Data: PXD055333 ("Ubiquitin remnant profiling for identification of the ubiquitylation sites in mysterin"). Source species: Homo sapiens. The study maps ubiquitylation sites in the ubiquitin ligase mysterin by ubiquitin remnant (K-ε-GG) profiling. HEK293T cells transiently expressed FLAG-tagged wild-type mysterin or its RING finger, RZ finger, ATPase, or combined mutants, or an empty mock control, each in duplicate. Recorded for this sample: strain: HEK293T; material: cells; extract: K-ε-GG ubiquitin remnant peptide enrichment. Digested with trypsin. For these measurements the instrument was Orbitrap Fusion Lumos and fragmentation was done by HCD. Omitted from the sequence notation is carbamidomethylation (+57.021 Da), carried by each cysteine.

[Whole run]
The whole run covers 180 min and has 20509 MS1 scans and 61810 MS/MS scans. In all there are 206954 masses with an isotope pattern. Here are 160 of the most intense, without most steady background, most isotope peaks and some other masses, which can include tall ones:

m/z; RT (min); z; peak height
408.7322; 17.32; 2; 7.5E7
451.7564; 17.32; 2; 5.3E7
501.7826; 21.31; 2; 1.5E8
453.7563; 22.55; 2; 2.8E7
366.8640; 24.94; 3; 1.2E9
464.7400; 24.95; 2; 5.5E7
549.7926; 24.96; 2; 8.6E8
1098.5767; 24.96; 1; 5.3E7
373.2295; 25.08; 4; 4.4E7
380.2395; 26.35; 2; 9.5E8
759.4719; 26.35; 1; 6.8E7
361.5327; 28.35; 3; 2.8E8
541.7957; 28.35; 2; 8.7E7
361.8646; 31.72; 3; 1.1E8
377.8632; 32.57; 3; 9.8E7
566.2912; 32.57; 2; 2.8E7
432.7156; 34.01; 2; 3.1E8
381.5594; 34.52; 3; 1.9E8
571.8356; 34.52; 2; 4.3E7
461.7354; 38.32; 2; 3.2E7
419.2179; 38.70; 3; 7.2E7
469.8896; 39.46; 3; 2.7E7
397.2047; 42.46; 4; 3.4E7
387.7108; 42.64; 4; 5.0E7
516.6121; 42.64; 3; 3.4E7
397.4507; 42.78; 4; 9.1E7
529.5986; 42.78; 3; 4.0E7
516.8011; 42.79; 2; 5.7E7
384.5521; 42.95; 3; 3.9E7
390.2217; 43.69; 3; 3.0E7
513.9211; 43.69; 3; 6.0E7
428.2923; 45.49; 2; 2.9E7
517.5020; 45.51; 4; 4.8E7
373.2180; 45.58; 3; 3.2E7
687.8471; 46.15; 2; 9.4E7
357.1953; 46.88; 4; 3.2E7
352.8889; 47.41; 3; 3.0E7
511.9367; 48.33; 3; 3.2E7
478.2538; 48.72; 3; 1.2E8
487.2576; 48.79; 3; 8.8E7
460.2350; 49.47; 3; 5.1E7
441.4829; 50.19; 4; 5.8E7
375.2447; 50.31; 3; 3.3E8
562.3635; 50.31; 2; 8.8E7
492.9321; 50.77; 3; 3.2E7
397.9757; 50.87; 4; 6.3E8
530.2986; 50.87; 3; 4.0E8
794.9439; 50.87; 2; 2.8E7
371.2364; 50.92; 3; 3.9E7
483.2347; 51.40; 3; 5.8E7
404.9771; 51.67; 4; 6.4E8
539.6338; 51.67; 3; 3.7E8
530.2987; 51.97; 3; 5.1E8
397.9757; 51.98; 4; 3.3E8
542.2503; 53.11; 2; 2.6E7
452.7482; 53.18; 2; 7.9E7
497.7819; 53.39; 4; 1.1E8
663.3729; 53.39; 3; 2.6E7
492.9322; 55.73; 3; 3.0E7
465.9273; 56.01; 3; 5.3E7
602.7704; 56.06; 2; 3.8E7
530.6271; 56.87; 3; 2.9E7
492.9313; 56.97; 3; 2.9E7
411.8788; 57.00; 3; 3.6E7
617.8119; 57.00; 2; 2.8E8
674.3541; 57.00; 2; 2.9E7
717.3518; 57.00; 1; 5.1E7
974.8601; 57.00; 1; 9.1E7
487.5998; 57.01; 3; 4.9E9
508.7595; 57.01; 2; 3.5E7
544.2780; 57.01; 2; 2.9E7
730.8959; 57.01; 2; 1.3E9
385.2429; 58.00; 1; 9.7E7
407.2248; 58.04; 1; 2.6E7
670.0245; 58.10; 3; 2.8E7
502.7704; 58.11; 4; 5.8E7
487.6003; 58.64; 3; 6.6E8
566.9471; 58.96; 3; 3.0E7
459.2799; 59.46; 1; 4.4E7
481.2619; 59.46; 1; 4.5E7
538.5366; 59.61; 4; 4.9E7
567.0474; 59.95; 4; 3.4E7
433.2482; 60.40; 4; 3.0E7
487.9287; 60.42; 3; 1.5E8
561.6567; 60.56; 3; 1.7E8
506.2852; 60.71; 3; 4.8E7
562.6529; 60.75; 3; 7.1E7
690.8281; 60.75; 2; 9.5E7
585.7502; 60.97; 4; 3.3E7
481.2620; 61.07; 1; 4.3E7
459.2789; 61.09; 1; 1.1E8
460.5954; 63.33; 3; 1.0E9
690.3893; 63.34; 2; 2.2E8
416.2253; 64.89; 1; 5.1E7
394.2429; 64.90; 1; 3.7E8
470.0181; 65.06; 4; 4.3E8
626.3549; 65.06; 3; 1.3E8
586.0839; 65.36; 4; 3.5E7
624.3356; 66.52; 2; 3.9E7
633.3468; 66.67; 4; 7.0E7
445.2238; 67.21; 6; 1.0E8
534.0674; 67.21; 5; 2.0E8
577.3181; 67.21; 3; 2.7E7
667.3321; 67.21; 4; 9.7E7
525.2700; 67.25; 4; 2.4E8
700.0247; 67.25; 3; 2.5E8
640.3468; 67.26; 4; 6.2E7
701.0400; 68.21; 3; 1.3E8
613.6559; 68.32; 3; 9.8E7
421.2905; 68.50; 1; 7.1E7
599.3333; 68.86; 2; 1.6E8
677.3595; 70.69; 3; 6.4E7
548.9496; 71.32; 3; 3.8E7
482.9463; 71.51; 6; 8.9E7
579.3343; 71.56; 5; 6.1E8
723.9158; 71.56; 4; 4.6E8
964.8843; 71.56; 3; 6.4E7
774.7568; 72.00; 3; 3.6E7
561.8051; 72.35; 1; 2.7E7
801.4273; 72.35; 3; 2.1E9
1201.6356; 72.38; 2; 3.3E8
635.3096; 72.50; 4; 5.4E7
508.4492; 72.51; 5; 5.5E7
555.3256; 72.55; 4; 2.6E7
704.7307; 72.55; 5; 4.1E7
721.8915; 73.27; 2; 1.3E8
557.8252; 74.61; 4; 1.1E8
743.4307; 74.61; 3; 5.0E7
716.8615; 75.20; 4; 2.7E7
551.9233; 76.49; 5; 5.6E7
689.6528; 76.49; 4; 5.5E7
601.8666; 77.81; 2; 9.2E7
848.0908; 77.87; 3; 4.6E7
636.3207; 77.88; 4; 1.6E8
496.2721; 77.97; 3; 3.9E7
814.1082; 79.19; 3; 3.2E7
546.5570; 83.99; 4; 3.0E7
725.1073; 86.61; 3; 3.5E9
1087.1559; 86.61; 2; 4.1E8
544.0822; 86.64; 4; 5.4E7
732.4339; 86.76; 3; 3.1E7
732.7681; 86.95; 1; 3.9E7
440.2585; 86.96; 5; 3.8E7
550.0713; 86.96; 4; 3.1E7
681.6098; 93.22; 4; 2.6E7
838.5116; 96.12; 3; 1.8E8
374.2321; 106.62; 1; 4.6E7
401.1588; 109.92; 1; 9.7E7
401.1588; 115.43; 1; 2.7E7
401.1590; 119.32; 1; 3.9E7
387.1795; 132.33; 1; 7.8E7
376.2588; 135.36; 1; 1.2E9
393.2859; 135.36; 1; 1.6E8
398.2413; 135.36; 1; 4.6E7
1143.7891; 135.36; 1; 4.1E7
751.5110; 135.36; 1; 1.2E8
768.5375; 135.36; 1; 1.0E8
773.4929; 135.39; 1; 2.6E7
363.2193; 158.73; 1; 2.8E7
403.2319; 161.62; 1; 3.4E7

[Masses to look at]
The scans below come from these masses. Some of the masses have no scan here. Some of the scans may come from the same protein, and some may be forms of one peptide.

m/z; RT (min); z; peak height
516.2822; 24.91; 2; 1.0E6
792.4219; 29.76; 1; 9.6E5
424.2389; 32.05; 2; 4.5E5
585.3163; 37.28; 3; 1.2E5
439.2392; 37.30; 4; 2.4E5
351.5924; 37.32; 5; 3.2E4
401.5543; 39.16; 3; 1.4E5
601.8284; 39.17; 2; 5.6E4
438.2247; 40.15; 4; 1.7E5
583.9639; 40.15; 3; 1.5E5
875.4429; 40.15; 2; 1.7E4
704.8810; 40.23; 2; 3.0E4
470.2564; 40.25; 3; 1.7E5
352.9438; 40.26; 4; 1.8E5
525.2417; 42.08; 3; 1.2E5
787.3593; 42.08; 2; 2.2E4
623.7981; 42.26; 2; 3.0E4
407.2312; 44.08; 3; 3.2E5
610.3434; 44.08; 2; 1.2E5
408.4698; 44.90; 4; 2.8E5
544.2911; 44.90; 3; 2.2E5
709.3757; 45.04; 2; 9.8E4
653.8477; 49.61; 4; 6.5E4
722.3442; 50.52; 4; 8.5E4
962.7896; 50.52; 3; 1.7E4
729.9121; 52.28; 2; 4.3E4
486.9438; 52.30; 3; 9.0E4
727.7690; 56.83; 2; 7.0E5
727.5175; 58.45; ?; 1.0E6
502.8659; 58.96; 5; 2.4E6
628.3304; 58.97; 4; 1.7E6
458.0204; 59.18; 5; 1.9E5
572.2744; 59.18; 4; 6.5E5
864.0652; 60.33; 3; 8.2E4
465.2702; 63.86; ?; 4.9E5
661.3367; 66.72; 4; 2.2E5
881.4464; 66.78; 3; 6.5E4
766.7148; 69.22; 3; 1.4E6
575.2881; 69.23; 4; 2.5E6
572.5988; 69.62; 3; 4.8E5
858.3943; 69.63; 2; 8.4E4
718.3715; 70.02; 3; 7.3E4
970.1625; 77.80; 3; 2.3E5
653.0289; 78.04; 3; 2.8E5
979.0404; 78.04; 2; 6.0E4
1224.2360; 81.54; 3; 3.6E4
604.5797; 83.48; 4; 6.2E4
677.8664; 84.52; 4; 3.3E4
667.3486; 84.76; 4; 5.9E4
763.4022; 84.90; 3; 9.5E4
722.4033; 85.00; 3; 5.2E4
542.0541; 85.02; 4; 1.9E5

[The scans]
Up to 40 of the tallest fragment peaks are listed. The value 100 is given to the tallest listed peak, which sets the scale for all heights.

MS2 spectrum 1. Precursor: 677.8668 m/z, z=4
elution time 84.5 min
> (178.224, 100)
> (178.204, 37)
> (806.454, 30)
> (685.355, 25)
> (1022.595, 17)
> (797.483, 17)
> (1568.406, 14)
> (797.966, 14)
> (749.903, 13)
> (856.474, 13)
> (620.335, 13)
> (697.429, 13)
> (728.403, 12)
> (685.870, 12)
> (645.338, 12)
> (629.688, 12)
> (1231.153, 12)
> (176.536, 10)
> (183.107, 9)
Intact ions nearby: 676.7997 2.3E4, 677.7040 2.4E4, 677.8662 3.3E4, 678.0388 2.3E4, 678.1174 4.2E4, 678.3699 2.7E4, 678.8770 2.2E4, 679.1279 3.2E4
Top hit: LPQEFLQK[+114.0429]LQMESPDLPKPLSR - 0.60
Source protein: Cyclin-dependent kinase 18 (CDK18, Q07002), if the peptide is right
Fragment assignments:
m/z 685.355: y12++
m/z 1022.595: y9+
m/z 697.429: y6+
m/z 728.403: b6+

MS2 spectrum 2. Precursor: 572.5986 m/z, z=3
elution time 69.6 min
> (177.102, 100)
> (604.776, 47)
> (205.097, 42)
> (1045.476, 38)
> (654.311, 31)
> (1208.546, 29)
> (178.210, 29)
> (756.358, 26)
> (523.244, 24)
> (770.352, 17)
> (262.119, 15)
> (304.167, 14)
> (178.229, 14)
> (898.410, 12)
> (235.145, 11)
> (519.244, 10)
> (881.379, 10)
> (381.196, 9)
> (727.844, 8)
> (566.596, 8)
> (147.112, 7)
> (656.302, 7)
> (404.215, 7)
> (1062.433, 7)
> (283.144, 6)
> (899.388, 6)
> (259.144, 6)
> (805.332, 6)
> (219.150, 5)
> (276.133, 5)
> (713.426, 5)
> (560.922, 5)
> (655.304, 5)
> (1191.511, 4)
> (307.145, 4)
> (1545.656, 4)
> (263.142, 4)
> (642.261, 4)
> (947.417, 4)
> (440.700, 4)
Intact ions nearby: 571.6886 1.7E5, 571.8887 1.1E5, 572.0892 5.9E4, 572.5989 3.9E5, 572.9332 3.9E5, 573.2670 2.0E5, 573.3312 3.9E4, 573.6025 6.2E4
Top hit: GFGFVYFQNHDAADK - 0.99
Source protein: Heterogeneous nuclear ribonucleoprotein A0 (HNRNPA0, Q13151)
Fragment assignments:
m/z 177.102: a2+
m/z 604.776: y10++
m/z 205.097: b2+
m/z 1045.476: y9+
m/z 654.311: y11++
m/z 1208.546: y10+
m/z 756.358: y13++
m/z 523.244: y9++
m/z 770.352: y7+
m/z 262.119: b3+
m/z 304.167: internal-GFV
m/z 898.410: y8+
m/z 235.145: internal-VY-CO
m/z 519.244: y5+
m/z 881.379: y8-NH3+
m/z 727.844: y12++
m/z 566.596: p-H2O+++
m/z 147.112: y1+
m/z 656.302: y6+
m/z 404.215: y4+
m/z 1191.511: y10-NH3+
m/z 263.142: internal-VY
m/z 440.700: y8-H2O++

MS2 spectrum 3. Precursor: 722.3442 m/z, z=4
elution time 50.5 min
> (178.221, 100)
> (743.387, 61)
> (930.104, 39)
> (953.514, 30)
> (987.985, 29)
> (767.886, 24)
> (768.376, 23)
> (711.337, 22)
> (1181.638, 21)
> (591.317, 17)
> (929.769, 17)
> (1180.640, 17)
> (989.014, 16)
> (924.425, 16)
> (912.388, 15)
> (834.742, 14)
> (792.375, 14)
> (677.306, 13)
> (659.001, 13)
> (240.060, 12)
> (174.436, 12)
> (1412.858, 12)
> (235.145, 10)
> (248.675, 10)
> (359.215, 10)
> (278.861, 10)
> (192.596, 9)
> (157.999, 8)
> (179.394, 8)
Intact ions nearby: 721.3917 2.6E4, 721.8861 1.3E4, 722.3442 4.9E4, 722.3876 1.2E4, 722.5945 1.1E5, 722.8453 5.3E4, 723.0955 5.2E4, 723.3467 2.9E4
Top hit: VGNDTHCQPTK[+114.0429]IGCNHPLPGPGPYR - 0.90
Source protein: Uroplakin-3b-like protein 1 (UPK3BL1, B0FP48)
Fragment assignments:
m/z 743.387: y7+
m/z 930.104: y24+++ 13C
m/z 953.514: y9+
m/z 987.985: y17++
m/z 767.886: y14++
m/z 711.337: y13++
m/z 929.769: y24+++
m/z 659.001: y17+++

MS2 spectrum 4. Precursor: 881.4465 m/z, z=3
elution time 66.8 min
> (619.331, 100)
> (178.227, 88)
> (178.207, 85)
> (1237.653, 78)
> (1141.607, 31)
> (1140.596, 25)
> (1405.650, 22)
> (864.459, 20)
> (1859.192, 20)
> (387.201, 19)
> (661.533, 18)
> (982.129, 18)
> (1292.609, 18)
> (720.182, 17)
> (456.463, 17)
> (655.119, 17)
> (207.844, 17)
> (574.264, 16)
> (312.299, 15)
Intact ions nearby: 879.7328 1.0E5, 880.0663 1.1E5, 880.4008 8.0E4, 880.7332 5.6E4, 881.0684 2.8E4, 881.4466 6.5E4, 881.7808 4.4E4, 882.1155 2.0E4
Top hit: TEMK[+114.0429]QGAPTSFLPPEASQLKPDR - 0.60
Source protein: Heterogeneous nuclear ribonucleoprotein U-like protein 1 (HNRNPUL1, Q9BUJ2), if the peptide is right
Fragment assignments:
m/z 619.331: y11++
m/z 1237.653: y11+
m/z 1141.607: y10+ 13C
m/z 1140.596: y10+
m/z 1405.650: b12+
m/z 387.201: y3+
m/z 1292.609: b11+

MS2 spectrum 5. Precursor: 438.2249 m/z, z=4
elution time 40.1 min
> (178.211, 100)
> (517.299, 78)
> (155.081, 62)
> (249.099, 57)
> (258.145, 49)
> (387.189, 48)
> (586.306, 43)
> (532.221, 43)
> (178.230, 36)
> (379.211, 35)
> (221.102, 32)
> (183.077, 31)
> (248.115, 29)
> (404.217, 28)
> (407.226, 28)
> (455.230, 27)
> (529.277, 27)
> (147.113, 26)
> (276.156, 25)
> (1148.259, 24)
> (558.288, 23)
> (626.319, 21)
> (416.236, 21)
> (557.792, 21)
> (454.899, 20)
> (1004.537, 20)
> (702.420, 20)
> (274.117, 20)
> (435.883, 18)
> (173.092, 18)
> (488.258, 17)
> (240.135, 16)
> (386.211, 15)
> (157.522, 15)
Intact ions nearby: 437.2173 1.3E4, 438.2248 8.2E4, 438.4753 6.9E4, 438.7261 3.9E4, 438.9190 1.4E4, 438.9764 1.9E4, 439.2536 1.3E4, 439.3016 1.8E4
Top hit: EAIQHPADEK[+114.0429]LQEK - 0.90
Source protein: CYFIP-related Rac1 interactor B (CYRIB, Q9NUQ9)
Fragment assignments:
m/z 517.299: y4+
m/z 258.145: y2-H2O+
m/z 387.189: y3-NH3+
m/z 586.306: y9++
m/z 379.211: internal-IQH
m/z 183.077: b2-H2O+
m/z 404.217: y3+
m/z 147.113: y1+
m/z 276.156: y2+
m/z 173.092: a2+
m/z 386.211: y3-H2O+

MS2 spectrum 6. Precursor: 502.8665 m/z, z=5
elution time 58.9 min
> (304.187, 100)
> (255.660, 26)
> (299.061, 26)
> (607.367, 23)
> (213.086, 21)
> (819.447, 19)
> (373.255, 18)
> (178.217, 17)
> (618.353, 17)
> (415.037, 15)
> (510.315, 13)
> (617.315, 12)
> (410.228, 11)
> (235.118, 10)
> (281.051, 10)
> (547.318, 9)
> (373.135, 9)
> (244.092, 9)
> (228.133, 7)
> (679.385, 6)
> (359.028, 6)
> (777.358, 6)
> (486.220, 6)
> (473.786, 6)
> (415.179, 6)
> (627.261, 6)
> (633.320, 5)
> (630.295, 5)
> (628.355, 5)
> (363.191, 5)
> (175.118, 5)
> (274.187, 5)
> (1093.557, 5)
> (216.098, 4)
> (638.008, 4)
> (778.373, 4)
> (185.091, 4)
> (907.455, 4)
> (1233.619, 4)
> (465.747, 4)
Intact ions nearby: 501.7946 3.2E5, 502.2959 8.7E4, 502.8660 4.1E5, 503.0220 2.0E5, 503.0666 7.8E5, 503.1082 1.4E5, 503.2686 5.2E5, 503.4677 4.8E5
Top hit: INEEISVK[+114.0429]HLPSTEPDPHVVR - 0.99
Source protein: Heterogeneous nuclear ribonucleoprotein U-like protein 1 (HNRNPUL1, Q9BUJ2)
Fragment assignments:
m/z 304.187: y5++
m/z 255.660: y4++
m/z 607.367: y5+
m/z 213.086: internal-PD
m/z 819.447: y7+
m/z 373.255: y3+
m/z 510.315: y4+
m/z 617.315: y11++
m/z 410.228: y7++
m/z 235.118: internal-PH
m/z 373.135: internal-NEE
m/z 244.092: internal-NE
m/z 228.133: b2+
m/z 486.220: b4+
m/z 415.179: internal-PSTE
m/z 627.261: internal-PSTEPD
m/z 175.118: y1+
m/z 274.187: y2+
m/z 216.098: internal-NE-CO
m/z 638.008: y16+++
m/z 185.091: internal-PS
m/z 1233.619: y11+
m/z 465.747: y8-H2O++

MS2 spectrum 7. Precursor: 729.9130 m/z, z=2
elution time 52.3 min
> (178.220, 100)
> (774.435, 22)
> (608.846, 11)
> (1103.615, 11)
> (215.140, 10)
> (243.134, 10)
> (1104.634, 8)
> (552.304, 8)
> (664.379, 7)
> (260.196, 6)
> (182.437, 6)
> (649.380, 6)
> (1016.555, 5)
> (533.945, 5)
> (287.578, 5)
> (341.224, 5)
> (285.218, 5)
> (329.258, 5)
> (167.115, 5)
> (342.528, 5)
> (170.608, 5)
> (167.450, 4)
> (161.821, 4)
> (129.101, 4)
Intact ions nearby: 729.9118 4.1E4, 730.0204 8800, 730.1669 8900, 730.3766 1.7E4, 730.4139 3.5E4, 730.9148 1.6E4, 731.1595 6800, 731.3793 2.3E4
Top hit: EIISK[+114.0429]GTQEVLK - 0.90
Source protein: Leucine-rich repeat-containing protein 40 (LRRC40, Q9H9A6)
Fragment assignments:
m/z 774.435: y7+
m/z 608.846: y10++
m/z 1103.615: y9+
m/z 215.140: a2+
m/z 243.134: b2+
m/z 552.304: y9++
m/z 260.196: y2+
m/z 1016.555: y8+
m/z 129.101: y1-H2O+

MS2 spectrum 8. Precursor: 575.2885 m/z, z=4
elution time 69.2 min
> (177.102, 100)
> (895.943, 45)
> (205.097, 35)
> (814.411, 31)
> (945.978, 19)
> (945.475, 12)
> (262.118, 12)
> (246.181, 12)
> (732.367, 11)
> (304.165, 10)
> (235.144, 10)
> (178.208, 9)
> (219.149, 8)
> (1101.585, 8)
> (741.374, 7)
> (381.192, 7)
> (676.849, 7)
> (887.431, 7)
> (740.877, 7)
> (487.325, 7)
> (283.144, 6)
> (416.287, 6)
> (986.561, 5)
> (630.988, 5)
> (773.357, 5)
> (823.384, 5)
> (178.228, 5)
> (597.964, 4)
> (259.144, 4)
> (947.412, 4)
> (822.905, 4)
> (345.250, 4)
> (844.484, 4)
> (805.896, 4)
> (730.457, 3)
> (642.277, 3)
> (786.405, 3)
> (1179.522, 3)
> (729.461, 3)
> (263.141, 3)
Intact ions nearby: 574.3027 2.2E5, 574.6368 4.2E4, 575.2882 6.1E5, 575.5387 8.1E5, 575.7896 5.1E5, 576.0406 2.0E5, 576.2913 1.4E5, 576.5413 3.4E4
Against scan 2, the neutral mass is about 582.35 Da heavier. Recurring here: that scan's b2+ and b3+. Moved by the same mass, divided by the ion's charge: that scan's y1+ to 729.461 (y6+ here), y4+ to 986.561 (y9+ here), y5+ to 1101.585 (y10+ here), y9++ to 814.411 (y14++ here), y10++ to 895.943 (y15++ here).
Top hit: GFGFVYFQNHDAADK[+114.0429]AAVVK - 0.99
Source protein: Heterogeneous nuclear ribonucleoprotein A0 (HNRNPA0, Q13151)
Fragment assignments:
m/z 177.102: a2+
m/z 895.943: y15++
m/z 205.097: b2+
m/z 814.411: y14++
m/z 945.978: y16++ 13C
m/z 945.475: y16++
m/z 262.118: b3+
m/z 246.181: y2+
m/z 732.367: y13-NH3++
m/z 304.165: internal-GFV
m/z 235.144: internal-VY-CO
m/z 1101.585: y10+
m/z 741.374: y13++ 13C
m/z 676.849: y12++
m/z 887.431: y15-NH3++
m/z 740.877: y13++
m/z 487.325: y5+
m/z 416.287: y4+
m/z 986.561: y9+
m/z 345.250: y3+
m/z 844.484: y7+
m/z 805.896: y14-NH3++
m/z 729.461: y6+
m/z 263.141: internal-VY

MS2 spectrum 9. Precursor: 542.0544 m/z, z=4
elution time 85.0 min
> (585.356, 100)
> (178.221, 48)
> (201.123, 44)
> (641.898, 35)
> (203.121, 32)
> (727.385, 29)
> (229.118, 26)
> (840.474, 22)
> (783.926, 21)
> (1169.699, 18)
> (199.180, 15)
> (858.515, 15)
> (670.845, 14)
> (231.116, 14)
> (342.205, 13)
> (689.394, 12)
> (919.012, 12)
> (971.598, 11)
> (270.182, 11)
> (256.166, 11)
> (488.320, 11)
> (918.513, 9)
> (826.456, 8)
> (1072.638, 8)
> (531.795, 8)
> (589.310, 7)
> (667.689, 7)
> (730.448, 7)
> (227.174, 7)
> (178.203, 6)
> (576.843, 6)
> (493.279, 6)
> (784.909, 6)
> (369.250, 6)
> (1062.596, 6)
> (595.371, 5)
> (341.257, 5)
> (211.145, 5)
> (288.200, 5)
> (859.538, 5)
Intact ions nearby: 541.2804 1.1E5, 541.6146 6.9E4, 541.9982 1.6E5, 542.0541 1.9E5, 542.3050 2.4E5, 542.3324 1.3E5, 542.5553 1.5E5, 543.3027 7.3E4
Top hit: VMVGVIILYDHVHPVGAFAK - 0.99
Source protein: CYFIP-related Rac1 interactor B (CYRIB, Q9NUQ9)
Fragment assignments:
m/z 201.123: y2-NH3+
m/z 203.121: a2+
m/z 727.385: y13++
m/z 840.474: y15++
m/z 783.926: y14++
m/z 670.845: y12++
m/z 231.116: b2+
m/z 689.394: y7+
m/z 919.012: y17++ 13C
m/z 270.182: internal-GVI
m/z 256.166: internal-VGV
m/z 918.513: y17++
m/z 826.456: y8+
m/z 531.795: y10++
m/z 589.310: y11++
m/z 493.279: y5+
m/z 369.250: internal-VGVI
m/z 1062.596: y10+

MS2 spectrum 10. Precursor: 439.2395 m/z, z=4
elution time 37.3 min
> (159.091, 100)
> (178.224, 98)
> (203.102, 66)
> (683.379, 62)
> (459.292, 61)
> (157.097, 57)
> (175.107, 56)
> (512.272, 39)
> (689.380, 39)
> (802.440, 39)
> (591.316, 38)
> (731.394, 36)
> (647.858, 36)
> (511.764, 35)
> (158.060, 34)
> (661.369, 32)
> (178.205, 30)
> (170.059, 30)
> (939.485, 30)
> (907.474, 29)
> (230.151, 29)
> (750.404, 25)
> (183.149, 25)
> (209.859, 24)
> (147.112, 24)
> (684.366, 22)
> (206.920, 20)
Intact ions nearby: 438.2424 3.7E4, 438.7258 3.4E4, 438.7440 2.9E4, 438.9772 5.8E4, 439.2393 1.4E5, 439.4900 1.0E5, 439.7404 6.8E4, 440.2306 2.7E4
Top hit: TTWAIK[+114.0429]HAASNPSKK - 0.99
Source protein: Heterogeneous nuclear ribonucleoprotein U-like protein 1 (HNRNPUL1, Q9BUJ2)
Fragment assignments:
m/z 159.091: imm. W
m/z 203.102: b2+
m/z 683.379: y12++
m/z 459.292: y4+
m/z 175.107: a2+
m/z 512.272: b8++
m/z 802.440: y8+
m/z 591.316: b10++
m/z 731.394: y7+
m/z 647.858: y11++
m/z 939.485: y9+
m/z 230.151: y4++
m/z 147.112: y1+

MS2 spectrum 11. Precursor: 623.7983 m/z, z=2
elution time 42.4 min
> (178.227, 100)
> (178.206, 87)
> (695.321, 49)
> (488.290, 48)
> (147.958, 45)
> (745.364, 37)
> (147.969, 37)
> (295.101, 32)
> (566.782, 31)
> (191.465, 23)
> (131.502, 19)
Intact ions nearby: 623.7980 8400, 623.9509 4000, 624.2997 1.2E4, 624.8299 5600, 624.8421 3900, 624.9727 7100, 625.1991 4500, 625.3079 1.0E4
Top hit: SDGK[+114.0429]PCPPFK - 0.60
Source protein: Replication factor C subunit 4 (RFC4, P35249), if the peptide is right
Fragment assignments:
m/z 488.290: y4+
m/z 745.364: y6+

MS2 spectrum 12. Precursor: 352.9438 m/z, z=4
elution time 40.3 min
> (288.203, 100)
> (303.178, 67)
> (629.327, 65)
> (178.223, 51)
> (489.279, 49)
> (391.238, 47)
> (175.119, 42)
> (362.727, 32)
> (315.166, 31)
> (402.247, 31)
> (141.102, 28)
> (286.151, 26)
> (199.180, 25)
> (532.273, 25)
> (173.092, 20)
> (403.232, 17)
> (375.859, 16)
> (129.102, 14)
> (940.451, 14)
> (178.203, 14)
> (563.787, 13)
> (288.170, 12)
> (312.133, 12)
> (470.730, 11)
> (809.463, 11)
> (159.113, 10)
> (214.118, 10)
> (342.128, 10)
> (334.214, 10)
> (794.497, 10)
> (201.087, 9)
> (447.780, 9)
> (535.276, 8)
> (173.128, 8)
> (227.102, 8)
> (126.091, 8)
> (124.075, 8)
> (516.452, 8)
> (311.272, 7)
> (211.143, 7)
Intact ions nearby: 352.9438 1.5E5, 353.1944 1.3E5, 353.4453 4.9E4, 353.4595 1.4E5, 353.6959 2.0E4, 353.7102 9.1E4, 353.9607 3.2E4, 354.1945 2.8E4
Top hit: LLK[+114.0429]SSHPEDLR - 0.99
Source protein: ADP-ribosylation factor-binding protein GGA1 (GGA1, Q9UJY5)
Fragment assignments:
m/z 288.203: y2+
m/z 629.327: y5+
m/z 175.119: y1+
m/z 315.166: y5++
m/z 199.180: a2+
m/z 532.273: y4+
m/z 403.232: y3+
m/z 940.451: y8+
m/z 312.133: internal-SSH
m/z 470.730: y8++
m/z 342.128: internal-PED

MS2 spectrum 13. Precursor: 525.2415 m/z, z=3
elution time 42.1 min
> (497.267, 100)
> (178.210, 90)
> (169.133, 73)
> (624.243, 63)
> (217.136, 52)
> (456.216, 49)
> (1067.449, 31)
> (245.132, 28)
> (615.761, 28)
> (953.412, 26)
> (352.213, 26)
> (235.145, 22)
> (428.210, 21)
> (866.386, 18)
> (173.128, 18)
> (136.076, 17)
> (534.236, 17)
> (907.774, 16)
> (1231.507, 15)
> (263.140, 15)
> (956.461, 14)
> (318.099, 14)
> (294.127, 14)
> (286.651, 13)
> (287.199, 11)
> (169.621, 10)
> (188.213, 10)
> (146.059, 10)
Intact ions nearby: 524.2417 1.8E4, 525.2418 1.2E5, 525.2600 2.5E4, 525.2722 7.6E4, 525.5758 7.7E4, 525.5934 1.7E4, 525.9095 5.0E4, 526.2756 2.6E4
Top hit: LMVYNSK[+114.0429]SDSCR - 0.99
Source protein: Golgi reassembly-stacking protein 1 (GORASP1, Q9BQQ3)
Fragment assignments:
m/z 624.243: y5+
m/z 217.136: a2+
m/z 1067.449: y8+
m/z 245.132: b2+
m/z 615.761: y9++
m/z 953.412: y7+
m/z 866.386: y6+
m/z 136.076: imm. Y
m/z 534.236: y8++

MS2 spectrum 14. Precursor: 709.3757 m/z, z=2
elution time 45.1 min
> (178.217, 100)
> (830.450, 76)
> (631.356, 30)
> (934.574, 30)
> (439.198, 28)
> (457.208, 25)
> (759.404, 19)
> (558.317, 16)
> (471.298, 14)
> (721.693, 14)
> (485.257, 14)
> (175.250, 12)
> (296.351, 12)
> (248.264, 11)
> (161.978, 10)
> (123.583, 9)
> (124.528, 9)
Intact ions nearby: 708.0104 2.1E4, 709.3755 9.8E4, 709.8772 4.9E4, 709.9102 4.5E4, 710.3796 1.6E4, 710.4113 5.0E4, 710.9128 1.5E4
Top hit: EPFTIAQGK[+114.0429]GQK - 0.75 / EPFTIAQGKGQK[+114.0429] - 0.10
Localization is not certain.
Source protein: Protein DEK (DEK, P35659)
Fragment assignments under the best match:
m/z 830.450: y7+
m/z 631.356: y5+
m/z 457.208: b4-H2O+
m/z 759.404: y6+

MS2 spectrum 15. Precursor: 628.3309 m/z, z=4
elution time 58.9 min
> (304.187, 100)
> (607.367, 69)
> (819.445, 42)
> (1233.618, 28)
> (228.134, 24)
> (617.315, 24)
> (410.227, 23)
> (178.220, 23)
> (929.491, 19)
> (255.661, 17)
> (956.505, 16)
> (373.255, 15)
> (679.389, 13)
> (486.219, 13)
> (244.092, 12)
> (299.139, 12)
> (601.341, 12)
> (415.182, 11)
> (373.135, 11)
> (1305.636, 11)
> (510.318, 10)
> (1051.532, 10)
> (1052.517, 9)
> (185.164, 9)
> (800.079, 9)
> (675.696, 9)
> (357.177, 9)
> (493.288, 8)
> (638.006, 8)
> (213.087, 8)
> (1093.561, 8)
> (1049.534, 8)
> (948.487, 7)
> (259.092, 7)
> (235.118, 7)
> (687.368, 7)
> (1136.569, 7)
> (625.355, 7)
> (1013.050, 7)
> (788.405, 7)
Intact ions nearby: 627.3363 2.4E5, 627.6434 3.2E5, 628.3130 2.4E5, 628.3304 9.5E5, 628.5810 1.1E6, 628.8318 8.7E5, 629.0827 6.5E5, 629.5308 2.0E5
Same neutral mass as scan 6, at another charge and at about the same time. The peaks in common include scan 6's y4++, y5+, y5++, y7+, y7++, y11+, y11++ and y16+++.
Top hit: INEEISVK[+114.0429]HLPSTEPDPHVVR - 0.99
Source protein: Heterogeneous nuclear ribonucleoprotein U-like protein 1 (HNRNPUL1, Q9BUJ2)
Fragment assignments:
m/z 304.187: y5++
m/z 607.367: y5+
m/z 819.445: y7+
m/z 1233.618: y11+
m/z 228.134: b2+
m/z 617.315: y11++
m/z 410.227: y7++
m/z 255.661: y4++
m/z 956.505: y16++
m/z 373.255: y3+
m/z 486.219: b4+
m/z 244.092: internal-NE
m/z 415.182: internal-PSTE
m/z 373.135: internal-NEE
m/z 510.318: y4+
m/z 675.696: y17+++
m/z 357.177: b3+
m/z 493.288: y4-NH3+
m/z 638.006: y16+++
m/z 213.087: internal-PD
m/z 1049.534: y9+
m/z 948.487: y8+
m/z 259.092: internal-EE
m/z 235.118: internal-PH
m/z 1136.569: y10+
m/z 1013.050: y17++

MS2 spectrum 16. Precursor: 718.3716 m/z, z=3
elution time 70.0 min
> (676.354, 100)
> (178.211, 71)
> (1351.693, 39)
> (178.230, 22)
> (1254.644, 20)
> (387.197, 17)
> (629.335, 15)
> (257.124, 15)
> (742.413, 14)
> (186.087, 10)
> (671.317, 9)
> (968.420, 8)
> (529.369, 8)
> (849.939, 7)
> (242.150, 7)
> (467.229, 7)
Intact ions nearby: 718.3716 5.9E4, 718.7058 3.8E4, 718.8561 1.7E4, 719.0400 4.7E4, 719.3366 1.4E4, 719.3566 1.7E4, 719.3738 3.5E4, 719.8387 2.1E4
Top hit: QGAPTSFLPPEASQLK[+114.0429]PDR - 0.90
Source protein: Heterogeneous nuclear ribonucleoprotein U-like protein 1 (HNRNPUL1, Q9BUJ2)
Fragment assignments:
m/z 676.354: y11++
m/z 1351.693: y11+
m/z 1254.644: y10+
m/z 387.197: y3+
m/z 629.335: y4+
m/z 257.124: b3+
m/z 742.413: y5+
m/z 186.087: b2+
m/z 671.317: b7-H2O+
m/z 849.939: y14++
m/z 242.150: internal-QL

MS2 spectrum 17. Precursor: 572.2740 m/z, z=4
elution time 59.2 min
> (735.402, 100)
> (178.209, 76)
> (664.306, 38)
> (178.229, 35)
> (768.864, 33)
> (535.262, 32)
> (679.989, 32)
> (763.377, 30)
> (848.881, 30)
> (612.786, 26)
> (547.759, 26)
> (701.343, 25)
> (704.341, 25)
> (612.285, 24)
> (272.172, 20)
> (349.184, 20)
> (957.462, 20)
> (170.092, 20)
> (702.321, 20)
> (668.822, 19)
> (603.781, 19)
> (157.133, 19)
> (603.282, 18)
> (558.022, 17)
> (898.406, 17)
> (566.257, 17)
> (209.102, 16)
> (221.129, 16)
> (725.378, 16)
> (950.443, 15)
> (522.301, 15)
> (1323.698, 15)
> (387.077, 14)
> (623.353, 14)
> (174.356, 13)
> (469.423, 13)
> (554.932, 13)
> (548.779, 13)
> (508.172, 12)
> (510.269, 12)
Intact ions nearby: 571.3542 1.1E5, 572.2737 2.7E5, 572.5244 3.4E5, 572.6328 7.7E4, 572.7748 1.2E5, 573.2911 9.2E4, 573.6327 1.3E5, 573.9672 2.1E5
Top hit: FTK[+114.0429]VCEALEHGHVEWSSR - 0.99
Source protein: Prolyl 3-hydroxylase OGFOD1 (OGFOD1, Q8N543)
Fragment assignments:
m/z 664.306: y5+
m/z 768.864: y13++
m/z 535.262: y4+
m/z 679.989: y16+++
m/z 763.377: y6+
m/z 848.881: y14++
m/z 612.786: y10++ 13C
m/z 547.759: y9++
m/z 704.341: y12++
m/z 612.285: y10++
m/z 349.184: y3+
m/z 957.462: y8+
m/z 668.822: y11++
m/z 603.781: y10-H2O++ 13C
m/z 603.282: y10-H2O++
m/z 898.406: y15++
m/z 566.257: y14+++
m/z 221.129: a2+
m/z 950.443: b7+

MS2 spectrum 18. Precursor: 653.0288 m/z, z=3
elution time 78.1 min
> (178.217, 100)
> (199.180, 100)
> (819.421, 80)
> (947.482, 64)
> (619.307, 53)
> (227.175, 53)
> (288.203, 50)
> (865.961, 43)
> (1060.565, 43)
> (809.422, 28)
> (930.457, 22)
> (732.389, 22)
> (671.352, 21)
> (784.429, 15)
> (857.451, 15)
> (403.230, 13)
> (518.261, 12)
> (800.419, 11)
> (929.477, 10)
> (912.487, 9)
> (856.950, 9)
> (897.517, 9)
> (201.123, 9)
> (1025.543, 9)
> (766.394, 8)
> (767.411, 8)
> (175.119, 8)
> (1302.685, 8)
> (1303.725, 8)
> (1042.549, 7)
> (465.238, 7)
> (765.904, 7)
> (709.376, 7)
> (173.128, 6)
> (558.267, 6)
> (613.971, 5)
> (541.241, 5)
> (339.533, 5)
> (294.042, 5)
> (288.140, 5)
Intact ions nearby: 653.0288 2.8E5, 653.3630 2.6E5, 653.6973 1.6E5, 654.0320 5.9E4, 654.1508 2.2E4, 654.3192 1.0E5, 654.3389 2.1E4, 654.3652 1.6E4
Top hit: LIISNNK[+114.0429]LQSLTDDLR - 0.99
Source protein: Leucine-rich repeat-containing protein 40 (LRRC40, Q9H9A6)
Fragment assignments:
m/z 199.180: a2+
m/z 819.421: y7+
m/z 947.482: y8+
m/z 619.307: y5+
m/z 227.175: b2+
m/z 288.203: y2+
m/z 865.961: y14++
m/z 1060.565: y9+
m/z 809.422: y13++
m/z 930.457: y8-NH3+
m/z 732.389: y6+
m/z 857.451: y14-NH3++
m/z 403.230: y3+
m/z 518.261: y4+
m/z 929.477: y8-H2O+
m/z 856.950: y14-H2O++
m/z 897.517: b7+
m/z 201.123: internal-IS
m/z 175.119: y1+
m/z 1042.549: y9-H2O+
m/z 465.238: y8-H2O++
m/z 765.904: y12++
m/z 173.128: internal-IS-CO
m/z 558.267: internal-SNNK[+114.0429]

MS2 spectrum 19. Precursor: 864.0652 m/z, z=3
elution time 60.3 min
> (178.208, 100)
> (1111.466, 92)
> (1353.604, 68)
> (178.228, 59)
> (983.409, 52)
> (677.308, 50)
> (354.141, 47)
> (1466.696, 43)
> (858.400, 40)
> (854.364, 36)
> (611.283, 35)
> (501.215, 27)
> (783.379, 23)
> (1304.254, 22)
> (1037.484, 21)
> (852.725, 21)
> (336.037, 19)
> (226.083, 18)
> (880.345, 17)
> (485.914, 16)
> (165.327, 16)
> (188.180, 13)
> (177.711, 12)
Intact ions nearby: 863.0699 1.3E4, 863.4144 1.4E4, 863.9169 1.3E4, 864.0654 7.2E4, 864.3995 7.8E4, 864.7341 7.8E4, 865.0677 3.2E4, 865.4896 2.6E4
Top hit: QNQFYDTQVIK[+114.0429]QENESGYER - 0.90
Source protein: Heterogeneous nuclear ribonucleoprotein U-like protein 1 (HNRNPUL1, Q9BUJ2)
Fragment assignments:
m/z 1111.466: y9+
m/z 1353.604: y10+
m/z 983.409: y8+
m/z 677.308: y10++
m/z 354.141: b3-NH3+
m/z 1466.696: y11+
m/z 858.400: p-NH3+++
m/z 854.364: y7+
m/z 611.283: y5+
m/z 501.215: b4-NH3+
m/z 783.379: y12++
m/z 226.083: b2-NH3+
m/z 880.345: b7-NH3+

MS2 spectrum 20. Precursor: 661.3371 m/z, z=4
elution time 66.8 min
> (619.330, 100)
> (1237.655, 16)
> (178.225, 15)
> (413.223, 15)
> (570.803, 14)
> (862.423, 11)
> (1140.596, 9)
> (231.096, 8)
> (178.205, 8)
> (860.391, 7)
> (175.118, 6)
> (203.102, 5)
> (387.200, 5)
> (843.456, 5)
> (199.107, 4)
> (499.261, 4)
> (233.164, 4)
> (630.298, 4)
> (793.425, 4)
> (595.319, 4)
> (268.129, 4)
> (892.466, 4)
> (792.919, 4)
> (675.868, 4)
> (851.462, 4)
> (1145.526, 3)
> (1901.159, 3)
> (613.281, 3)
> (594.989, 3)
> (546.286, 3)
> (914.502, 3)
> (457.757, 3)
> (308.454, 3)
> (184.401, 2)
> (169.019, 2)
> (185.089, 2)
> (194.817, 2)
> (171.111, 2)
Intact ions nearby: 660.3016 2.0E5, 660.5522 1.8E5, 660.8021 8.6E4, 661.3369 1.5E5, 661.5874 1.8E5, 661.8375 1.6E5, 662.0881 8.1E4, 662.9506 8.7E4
Top hit: TEMK[+114.0429]QGAPTSFLPPEASQLKPDR - 0.99
Source protein: Heterogeneous nuclear ribonucleoprotein U-like protein 1 (HNRNPUL1, Q9BUJ2)
Fragment assignments:
m/z 619.330: y11++
m/z 1237.655: y11+
m/z 413.223: y11+++
m/z 570.803: y10++
m/z 1140.596: y10+
m/z 231.096: b2+
m/z 860.391: b7+
m/z 175.118: y1+
m/z 203.102: a2+
m/z 387.200: y3+
m/z 843.456: y7+
m/z 199.107: internal-PT
m/z 499.261: internal-K[+114.0429]QGA
m/z 793.425: y14++ 13C
m/z 595.319: y16+++ 13C
m/z 792.919: y14++
m/z 675.868: y12++
m/z 1145.526: b10+
m/z 594.989: y16+++
m/z 914.502: y8+
m/z 457.757: y8++
m/z 171.111: internal-PT-CO

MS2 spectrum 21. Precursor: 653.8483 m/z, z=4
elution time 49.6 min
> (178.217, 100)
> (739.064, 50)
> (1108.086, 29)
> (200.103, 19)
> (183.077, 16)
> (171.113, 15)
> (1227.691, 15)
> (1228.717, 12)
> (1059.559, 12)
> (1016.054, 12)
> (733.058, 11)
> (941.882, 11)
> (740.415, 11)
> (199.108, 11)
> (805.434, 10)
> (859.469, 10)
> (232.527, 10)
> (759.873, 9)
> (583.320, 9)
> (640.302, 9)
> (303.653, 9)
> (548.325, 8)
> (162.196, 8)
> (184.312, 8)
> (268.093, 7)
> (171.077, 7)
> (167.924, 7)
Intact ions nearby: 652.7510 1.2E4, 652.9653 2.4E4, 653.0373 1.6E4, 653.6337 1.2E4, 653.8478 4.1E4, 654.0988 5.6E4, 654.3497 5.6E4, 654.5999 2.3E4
Top hit: AQPTPSSSATQSK[+114.0429]PTPVKPNYALK - 0.40 / AQPTPSSSATQSKPTPVKPNYALK[+114.0429] - 0.10 / AQPTPSSSATQSKPTPVK[+114.0429]PNYALK - 0.10
Localization is not certain.
Source protein: WD repeat-containing protein 5 (WDR5, P61964), if the peptide is right
Fragment assignments under the best match:
m/z 739.064: y20+++
m/z 1108.086: y20++
m/z 200.103: b2+
m/z 183.077: b2-NH3+
m/z 1227.691: y11+
m/z 1059.559: y19++
m/z 1016.054: y18++

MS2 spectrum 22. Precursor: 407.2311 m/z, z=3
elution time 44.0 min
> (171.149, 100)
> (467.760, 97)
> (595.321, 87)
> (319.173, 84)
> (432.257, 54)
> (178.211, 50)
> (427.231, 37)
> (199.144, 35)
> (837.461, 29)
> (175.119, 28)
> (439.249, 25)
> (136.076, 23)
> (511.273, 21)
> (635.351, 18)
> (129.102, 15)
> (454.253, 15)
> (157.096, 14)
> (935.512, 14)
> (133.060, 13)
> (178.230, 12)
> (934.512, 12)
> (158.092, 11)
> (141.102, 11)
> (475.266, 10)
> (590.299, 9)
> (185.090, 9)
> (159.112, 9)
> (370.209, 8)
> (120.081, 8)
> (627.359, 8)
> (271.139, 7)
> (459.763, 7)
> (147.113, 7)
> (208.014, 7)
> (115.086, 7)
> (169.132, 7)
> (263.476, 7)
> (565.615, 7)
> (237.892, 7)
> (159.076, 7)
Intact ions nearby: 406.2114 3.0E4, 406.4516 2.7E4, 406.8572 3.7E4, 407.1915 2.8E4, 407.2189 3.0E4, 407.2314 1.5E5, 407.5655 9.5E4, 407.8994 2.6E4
Top hit: VVSPK[+114.0429]YLGSR - 0.99
Source protein: ADP-ribosylation factor-binding protein GGA1 (GGA1, Q9UJY5)
Fragment assignments:
m/z 171.149: a2+
m/z 467.760: y7++
m/z 595.321: y5+
m/z 319.173: y3+
m/z 432.257: y4+
m/z 427.231: internal-SPK[+114.0429]
m/z 199.144: b2+
m/z 837.461: y6+
m/z 175.119: y1+
m/z 136.076: imm. Y
m/z 511.273: y8++
m/z 157.096: internal-SP-CO
m/z 935.512: y7+ 13C
m/z 934.512: y7+
m/z 158.092: y1-NH3+
m/z 185.090: internal-SP

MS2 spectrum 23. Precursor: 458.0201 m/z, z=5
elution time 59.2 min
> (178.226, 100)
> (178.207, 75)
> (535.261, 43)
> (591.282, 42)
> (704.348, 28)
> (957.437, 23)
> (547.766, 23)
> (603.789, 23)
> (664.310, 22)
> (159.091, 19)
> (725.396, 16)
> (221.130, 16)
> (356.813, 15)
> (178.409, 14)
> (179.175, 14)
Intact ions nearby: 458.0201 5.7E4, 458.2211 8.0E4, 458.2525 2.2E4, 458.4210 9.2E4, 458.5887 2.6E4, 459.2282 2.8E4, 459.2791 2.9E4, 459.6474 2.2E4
The same neutral mass as scan 17, in a different charge state and at about the same time. Shared peaks include that scan's y4+, y5+, y9++ and y12++.
Top hit: FTK[+114.0429]VCEALEHGHVEWSSR - 0.90
Source protein: Prolyl 3-hydroxylase OGFOD1 (OGFOD1, Q8N543)
Fragment assignments:
m/z 535.261: y4+
m/z 704.348: y12++
m/z 547.766: y9++
m/z 664.310: y5+
m/z 159.091: imm. W
m/z 221.130: a2+

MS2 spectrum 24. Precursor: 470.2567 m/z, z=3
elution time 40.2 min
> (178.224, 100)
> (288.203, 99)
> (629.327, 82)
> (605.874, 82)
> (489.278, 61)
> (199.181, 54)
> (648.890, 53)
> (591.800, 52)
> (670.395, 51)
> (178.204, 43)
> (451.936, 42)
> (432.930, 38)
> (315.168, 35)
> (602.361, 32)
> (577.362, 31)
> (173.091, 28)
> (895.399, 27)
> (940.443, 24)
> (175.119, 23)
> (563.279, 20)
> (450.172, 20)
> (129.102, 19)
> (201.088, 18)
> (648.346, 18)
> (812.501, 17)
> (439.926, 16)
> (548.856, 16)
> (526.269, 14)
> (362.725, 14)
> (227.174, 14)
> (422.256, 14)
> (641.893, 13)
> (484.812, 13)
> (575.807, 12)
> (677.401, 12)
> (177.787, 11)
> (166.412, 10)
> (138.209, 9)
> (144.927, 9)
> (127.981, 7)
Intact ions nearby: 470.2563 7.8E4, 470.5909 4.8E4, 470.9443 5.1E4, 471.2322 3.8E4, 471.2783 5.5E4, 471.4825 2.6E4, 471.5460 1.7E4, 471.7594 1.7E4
The same neutral mass as scan 12, at another charge and at about the same time. The peaks in common include scan 12's y1+, y2+, y5+, y5++ and y8+.
Top hit: LLK[+114.0429]SSHPEDLR - 0.99
Source protein: ADP-ribosylation factor-binding protein GGA1 (GGA1, Q9UJY5)
Fragment assignments:
m/z 288.203: y2+
m/z 629.327: y5+
m/z 199.181: a2+
m/z 591.800: y9++
m/z 315.168: y5++
m/z 940.443: y8+
m/z 175.119: y1+
m/z 648.346: y10++
m/z 227.174: b2+

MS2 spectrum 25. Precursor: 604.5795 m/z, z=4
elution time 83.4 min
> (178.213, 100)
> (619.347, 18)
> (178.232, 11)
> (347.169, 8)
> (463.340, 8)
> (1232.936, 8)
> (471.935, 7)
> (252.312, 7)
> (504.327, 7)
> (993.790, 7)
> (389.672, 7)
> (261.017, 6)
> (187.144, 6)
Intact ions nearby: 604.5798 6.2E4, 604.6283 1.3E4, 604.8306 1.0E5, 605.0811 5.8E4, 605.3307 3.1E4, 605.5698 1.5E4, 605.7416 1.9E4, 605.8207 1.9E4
Top hit: SPVYLTVLK[+114.0429]HGDGTTLDIMLK - 0.60
Source protein: Puromycin-sensitive aminopeptidase (NPEPPS, P55786), if the peptide is right
Fragment assignments:
m/z 619.347: y5+
m/z 504.327: y4+

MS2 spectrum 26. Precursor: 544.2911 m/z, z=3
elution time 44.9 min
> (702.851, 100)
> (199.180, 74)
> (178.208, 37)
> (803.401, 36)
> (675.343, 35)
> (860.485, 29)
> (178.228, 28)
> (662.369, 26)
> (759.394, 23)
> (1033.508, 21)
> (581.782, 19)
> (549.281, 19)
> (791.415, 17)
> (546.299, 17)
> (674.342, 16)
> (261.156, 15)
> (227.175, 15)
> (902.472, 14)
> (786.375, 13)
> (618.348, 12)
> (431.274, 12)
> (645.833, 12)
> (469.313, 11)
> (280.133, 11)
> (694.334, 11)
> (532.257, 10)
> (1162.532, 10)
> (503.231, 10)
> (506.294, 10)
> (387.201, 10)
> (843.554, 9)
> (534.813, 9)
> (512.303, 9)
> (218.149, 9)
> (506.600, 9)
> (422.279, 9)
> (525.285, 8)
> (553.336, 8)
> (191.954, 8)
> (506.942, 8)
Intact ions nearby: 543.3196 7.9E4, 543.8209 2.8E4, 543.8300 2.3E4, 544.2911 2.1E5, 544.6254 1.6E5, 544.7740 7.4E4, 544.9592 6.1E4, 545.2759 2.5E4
Top hit: LIK[+114.0429]EMVQEDQKR - 0.99
Source protein: ADP-ribosylation factor-binding protein GGA1 (GGA1, Q9UJY5)
Fragment assignments:
m/z 702.851: y10++
m/z 199.180: a2+
m/z 803.401: y6+
m/z 675.343: y5+
m/z 759.394: y11++
m/z 1033.508: y8+
m/z 581.782: y9++
m/z 546.299: y4+
m/z 227.175: b2+
m/z 902.472: y7+
m/z 786.375: y6-NH3+
m/z 431.274: y3+
m/z 469.313: b3+
m/z 694.334: y10-NH3++
m/z 503.231: internal-K[+114.0429]EM
m/z 506.600: y11+++

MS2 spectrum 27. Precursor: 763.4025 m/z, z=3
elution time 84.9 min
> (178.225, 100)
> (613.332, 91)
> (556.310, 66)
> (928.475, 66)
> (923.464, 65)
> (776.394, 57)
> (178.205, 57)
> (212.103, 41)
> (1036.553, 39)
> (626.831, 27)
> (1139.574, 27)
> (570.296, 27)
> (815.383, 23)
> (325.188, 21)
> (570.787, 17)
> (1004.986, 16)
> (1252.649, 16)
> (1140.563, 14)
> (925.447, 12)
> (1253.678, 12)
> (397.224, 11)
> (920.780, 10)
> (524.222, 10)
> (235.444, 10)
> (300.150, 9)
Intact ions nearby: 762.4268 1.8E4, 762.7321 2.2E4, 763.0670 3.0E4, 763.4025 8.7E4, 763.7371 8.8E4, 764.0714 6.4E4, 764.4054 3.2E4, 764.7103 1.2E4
Top hit: K[+114.0429]SLEGADLPNLLFYGPPGTGK - 0.90
Source protein: Replication factor C subunit 4 (RFC4, P35249)
Fragment assignments:
m/z 613.332: y7+
m/z 556.310: y6+
m/z 928.475: b8+
m/z 923.464: y9+
m/z 776.394: y8+
m/z 212.103: internal-PN
m/z 1036.553: y10+
m/z 626.831: b11++
m/z 1139.574: b10+
m/z 570.296: b10++
m/z 815.383: b7+
m/z 325.188: internal-LPN
m/z 1252.649: b11+

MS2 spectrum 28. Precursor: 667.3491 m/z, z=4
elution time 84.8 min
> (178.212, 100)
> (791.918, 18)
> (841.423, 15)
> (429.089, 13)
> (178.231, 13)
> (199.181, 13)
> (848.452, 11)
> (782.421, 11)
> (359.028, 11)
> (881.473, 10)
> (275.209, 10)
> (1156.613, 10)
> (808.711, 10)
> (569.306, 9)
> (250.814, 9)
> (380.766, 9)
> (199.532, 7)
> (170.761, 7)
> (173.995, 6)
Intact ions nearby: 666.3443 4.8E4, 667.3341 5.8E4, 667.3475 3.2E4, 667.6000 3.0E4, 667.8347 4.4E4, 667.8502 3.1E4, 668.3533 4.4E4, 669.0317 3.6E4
Top hit: VNQVK[+114.0429]CQLPESIFQVDELLHR - 0.90
Source protein: E3 ISG15--protein ligase HERC5 (HERC5, Q9UII4)
Fragment assignments:
m/z 791.918: y13++
m/z 848.452: y14++
m/z 782.421: y6+
m/z 881.473: y7+
m/z 1156.613: y9+

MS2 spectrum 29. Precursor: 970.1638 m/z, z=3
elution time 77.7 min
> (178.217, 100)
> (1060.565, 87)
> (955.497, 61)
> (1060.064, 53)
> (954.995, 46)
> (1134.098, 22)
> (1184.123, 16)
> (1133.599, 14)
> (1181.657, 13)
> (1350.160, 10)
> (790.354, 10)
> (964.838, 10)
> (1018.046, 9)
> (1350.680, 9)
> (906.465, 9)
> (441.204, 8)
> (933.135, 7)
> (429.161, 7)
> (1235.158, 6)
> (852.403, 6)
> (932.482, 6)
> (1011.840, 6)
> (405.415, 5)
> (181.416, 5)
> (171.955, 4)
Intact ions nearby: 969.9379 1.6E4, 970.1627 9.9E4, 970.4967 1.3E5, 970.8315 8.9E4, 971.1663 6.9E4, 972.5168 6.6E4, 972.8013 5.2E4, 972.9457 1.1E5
Top hit: LPDDTTFPLPPPRPK[+114.0429]NVIFEDEEK - 0.75 / LPDDTTFPLPPPRPKNVIFEDEEK[+114.0429] - 0.10
Localization is not certain.
Source protein: ADP-ribosylation factor-binding protein GGA1 (GGA1, Q9UJY5)
Fragment assignments under the best match:
m/z 1060.565: y17++ 13C
m/z 955.497: y15++ 13C
m/z 1060.064: y17++
m/z 954.995: y15++
m/z 1134.098: y18++ 13C
m/z 1184.123: y19++
m/z 1133.599: y18++
m/z 906.465: y14++
m/z 429.161: internal-PDDT

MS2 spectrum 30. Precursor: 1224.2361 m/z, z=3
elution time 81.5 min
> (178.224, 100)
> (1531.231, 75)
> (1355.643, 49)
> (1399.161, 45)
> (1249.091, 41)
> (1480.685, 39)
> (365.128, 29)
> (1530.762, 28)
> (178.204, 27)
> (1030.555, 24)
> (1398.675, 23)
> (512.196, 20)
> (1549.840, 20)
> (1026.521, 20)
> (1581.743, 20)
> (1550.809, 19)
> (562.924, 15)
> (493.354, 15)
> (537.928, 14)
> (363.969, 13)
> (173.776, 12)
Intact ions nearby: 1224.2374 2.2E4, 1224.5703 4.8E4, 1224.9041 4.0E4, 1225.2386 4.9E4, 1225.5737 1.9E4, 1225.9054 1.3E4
Top hit: CFGFVTYSNVEEADAAMAASPHAVDGNTVELK[+114.0429]R - 0.60
Source protein: Heterogeneous nuclear ribonucleoprotein A0 (HNRNPA0, Q13151), if the peptide is right
Fragment assignments:
m/z 365.128: b3+
m/z 1030.555: y8+
m/z 1398.675: y26++
m/z 512.196: b4+
m/z 1026.521: y19++

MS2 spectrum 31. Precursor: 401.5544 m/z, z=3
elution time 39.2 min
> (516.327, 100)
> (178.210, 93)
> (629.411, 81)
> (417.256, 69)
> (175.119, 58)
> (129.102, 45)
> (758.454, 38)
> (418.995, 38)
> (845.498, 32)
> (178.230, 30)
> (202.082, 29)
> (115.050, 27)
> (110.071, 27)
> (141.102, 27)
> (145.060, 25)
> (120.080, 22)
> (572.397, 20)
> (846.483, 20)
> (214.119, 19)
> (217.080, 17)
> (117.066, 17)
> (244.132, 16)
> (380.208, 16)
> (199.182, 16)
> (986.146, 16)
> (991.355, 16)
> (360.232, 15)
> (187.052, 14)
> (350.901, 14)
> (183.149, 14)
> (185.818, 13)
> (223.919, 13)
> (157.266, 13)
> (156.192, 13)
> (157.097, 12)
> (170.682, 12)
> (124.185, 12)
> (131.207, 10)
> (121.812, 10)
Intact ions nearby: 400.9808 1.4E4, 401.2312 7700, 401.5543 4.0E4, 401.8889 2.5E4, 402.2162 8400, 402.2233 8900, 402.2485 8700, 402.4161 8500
Top hit: SGVNSELVK[+114.0429]R - 0.99
Source protein: Protein DEK (DEK, P35659)
Fragment assignments:
m/z 516.327: y3+
m/z 629.411: y4+
m/z 417.256: y2+
m/z 175.119: y1+
m/z 129.102: internal-GV-CO
m/z 758.454: y5+
m/z 845.498: y6+
m/z 202.082: internal-NS
m/z 145.060: b2+
m/z 214.119: internal-VN
m/z 117.066: a2+
m/z 244.132: b3+
m/z 157.097: internal-GV

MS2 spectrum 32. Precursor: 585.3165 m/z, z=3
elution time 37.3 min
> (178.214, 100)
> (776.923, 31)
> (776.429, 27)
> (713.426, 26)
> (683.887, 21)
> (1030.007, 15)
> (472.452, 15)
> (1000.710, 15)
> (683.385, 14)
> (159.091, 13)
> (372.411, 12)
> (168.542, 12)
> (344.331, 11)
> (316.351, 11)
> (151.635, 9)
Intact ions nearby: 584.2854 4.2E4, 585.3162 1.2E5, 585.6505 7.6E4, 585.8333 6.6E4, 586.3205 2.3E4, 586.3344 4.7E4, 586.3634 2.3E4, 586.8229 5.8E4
Top hit: TTWAIKHAASNPSK[+114.0429]K - 0.30 / TTWAIK[+114.0429]HAASNPSKK - 0.20 / TTWAIKHAASNPSKK[+114.0429] - 0.05
Localization is not certain.
Source protein: Heterogeneous nuclear ribonucleoprotein U-like protein 1 (HNRNPUL1, Q9BUJ2), if the peptide is right
Fragment assignments under the best match:
m/z 776.429: y13++
m/z 683.887: y12++ 13C
m/z 683.385: y12++
m/z 159.091: imm. W

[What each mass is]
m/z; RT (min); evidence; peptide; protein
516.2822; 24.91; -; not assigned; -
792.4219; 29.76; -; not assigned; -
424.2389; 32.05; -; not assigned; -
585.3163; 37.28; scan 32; TTWAIKHAASNPSK[+114.0429]K (only a guess); HNRNPUL1, if the peptide is right
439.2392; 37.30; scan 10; TTWAIK[+114.0429]HAASNPSKK; HNRNPUL1
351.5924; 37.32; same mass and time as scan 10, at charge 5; TTWAIK[+114.0429]HAASNPSKK; HNRNPUL1
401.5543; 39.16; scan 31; SGVNSELVK[+114.0429]R; DEK
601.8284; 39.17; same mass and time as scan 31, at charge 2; SGVNSELVK[+114.0429]R; DEK
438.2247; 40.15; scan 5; EAIQHPADEK[+114.0429]LQEK; CYRIB
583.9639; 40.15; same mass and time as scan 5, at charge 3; EAIQHPADEK[+114.0429]LQEK; CYRIB
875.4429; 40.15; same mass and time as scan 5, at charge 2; EAIQHPADEK[+114.0429]LQEK; CYRIB
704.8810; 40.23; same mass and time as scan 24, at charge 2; LLK[+114.0429]SSHPEDLR; GGA1
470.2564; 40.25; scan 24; LLK[+114.0429]SSHPEDLR; GGA1
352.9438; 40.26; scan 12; LLK[+114.0429]SSHPEDLR; GGA1
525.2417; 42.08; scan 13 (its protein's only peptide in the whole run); LMVYNSK[+114.0429]SDSCR; GORASP1 (rests on one peptide)
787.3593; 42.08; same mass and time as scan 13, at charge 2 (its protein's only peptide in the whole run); LMVYNSK[+114.0429]SDSCR; GORASP1 (rests on one peptide)
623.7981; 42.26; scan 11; SDGK[+114.0429]PCPPFK (uncertain); RFC4, if the peptide is right
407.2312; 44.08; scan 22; VVSPK[+114.0429]YLGSR; GGA1
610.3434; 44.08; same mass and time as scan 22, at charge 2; VVSPK[+114.0429]YLGSR; GGA1
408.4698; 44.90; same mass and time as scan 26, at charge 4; LIK[+114.0429]EMVQEDQKR; GGA1
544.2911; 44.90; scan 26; LIK[+114.0429]EMVQEDQKR; GGA1
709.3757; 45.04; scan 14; EPFTIAQGK[+114.0429]GQK (site uncertain); DEK
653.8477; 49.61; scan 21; AQPTPSSSATQSK[+114.0429]PTPVKPNYALK (only a guess); WDR5, if the peptide is right
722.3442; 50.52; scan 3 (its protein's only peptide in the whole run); VGNDTHCQPTK[+114.0429]IGCNHPLPGPGPYR; UPK3BL1 (rests on one peptide)
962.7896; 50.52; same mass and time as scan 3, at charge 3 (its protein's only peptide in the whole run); VGNDTHCQPTK[+114.0429]IGCNHPLPGPGPYR; UPK3BL1 (rests on one peptide)
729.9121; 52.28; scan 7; EIISK[+114.0429]GTQEVLK; LRRC40
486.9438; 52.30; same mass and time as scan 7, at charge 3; EIISK[+114.0429]GTQEVLK; LRRC40
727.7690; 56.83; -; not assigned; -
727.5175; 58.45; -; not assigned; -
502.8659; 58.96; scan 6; INEEISVK[+114.0429]HLPSTEPDPHVVR; HNRNPUL1
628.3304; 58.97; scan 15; INEEISVK[+114.0429]HLPSTEPDPHVVR; HNRNPUL1
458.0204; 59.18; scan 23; FTK[+114.0429]VCEALEHGHVEWSSR; OGFOD1
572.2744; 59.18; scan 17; FTK[+114.0429]VCEALEHGHVEWSSR; OGFOD1
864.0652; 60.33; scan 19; QNQFYDTQVIK[+114.0429]QENESGYER; HNRNPUL1
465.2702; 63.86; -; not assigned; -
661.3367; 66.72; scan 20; TEMK[+114.0429]QGAPTSFLPPEASQLKPDR; HNRNPUL1
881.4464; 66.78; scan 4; TEMK[+114.0429]QGAPTSFLPPEASQLKPDR (uncertain); HNRNPUL1, if the peptide is right
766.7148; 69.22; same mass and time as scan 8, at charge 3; GFGFVYFQNHDAADK[+114.0429]AAVVK; HNRNPA0
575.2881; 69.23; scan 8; GFGFVYFQNHDAADK[+114.0429]AAVVK; HNRNPA0
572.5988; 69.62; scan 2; GFGFVYFQNHDAADK; HNRNPA0
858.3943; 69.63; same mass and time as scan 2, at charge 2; GFGFVYFQNHDAADK; HNRNPA0
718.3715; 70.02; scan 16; QGAPTSFLPPEASQLK[+114.0429]PDR; HNRNPUL1
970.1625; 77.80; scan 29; LPDDTTFPLPPPRPK[+114.0429]NVIFEDEEK (site uncertain); GGA1
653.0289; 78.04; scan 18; LIISNNK[+114.0429]LQSLTDDLR; LRRC40
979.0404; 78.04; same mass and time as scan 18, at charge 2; LIISNNK[+114.0429]LQSLTDDLR; LRRC40
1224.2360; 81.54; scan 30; CFGFVTYSNVEEADAAMAASPHAVDGNTVELK[+114.0429]R (uncertain); HNRNPA0, if the peptide is right
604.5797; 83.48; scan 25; SPVYLTVLK[+114.0429]HGDGTTLDIMLK (uncertain); NPEPPS, if the peptide is right
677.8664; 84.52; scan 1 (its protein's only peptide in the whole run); LPQEFLQK[+114.0429]LQMESPDLPKPLSR (uncertain); CDK18, if the peptide is right (rests on one peptide)
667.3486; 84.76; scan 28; VNQVK[+114.0429]CQLPESIFQVDELLHR; HERC5
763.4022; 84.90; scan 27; K[+114.0429]SLEGADLPNLLFYGPPGTGK; RFC4
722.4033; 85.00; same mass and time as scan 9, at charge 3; VMVGVIILYDHVHPVGAFAK; CYRIB
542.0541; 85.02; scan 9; VMVGVIILYDHVHPVGAFAK; CYRIB

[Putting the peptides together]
- Scans 2 and 8: 2 peptides of Heterogeneous nuclear ribonucleoprotein A0 (HNRNPA0, Q13151). These scans cover residues 140-159 of its 305 residues. Scan 30 may belong here too.
- Scans 5 and 9: 2 peptides of CYFIP-related Rac1 interactor B (CYRIB, Q9NUQ9). These scans cover residues 65-78 and 256-275 of its 324 residues.
- Scans 6, 10, 15, 16, 19 and 20: 5 peptides of Heterogeneous nuclear ribonucleoprotein U-like protein 1 (HNRNPUL1, Q9BUJ2). These scans cover residues 107-126, 143-165, 263-283 and 435-449 of its 856 residues. Scans 4 and 32 may belong here too.
- Scans 7 and 18: 2 peptides of Leucine-rich repeat-containing protein 40 (LRRC40, Q9H9A6). These scans cover residues 87-102 and 352-363 of its 602 residues.
- Scans 12, 22, 24, 26 and 29: 4 peptides of ADP-ribosylation factor-binding protein GGA1 (GGA1, Q9UJY5). These scans cover residues 97-106, 151-174, 181-191 and 196-207 of its 639 residues.
- Scans 14 and 31: 2 peptides of Protein DEK (DEK, P35659). These scans cover residues 76-87 and 169-178 of its 375 residues.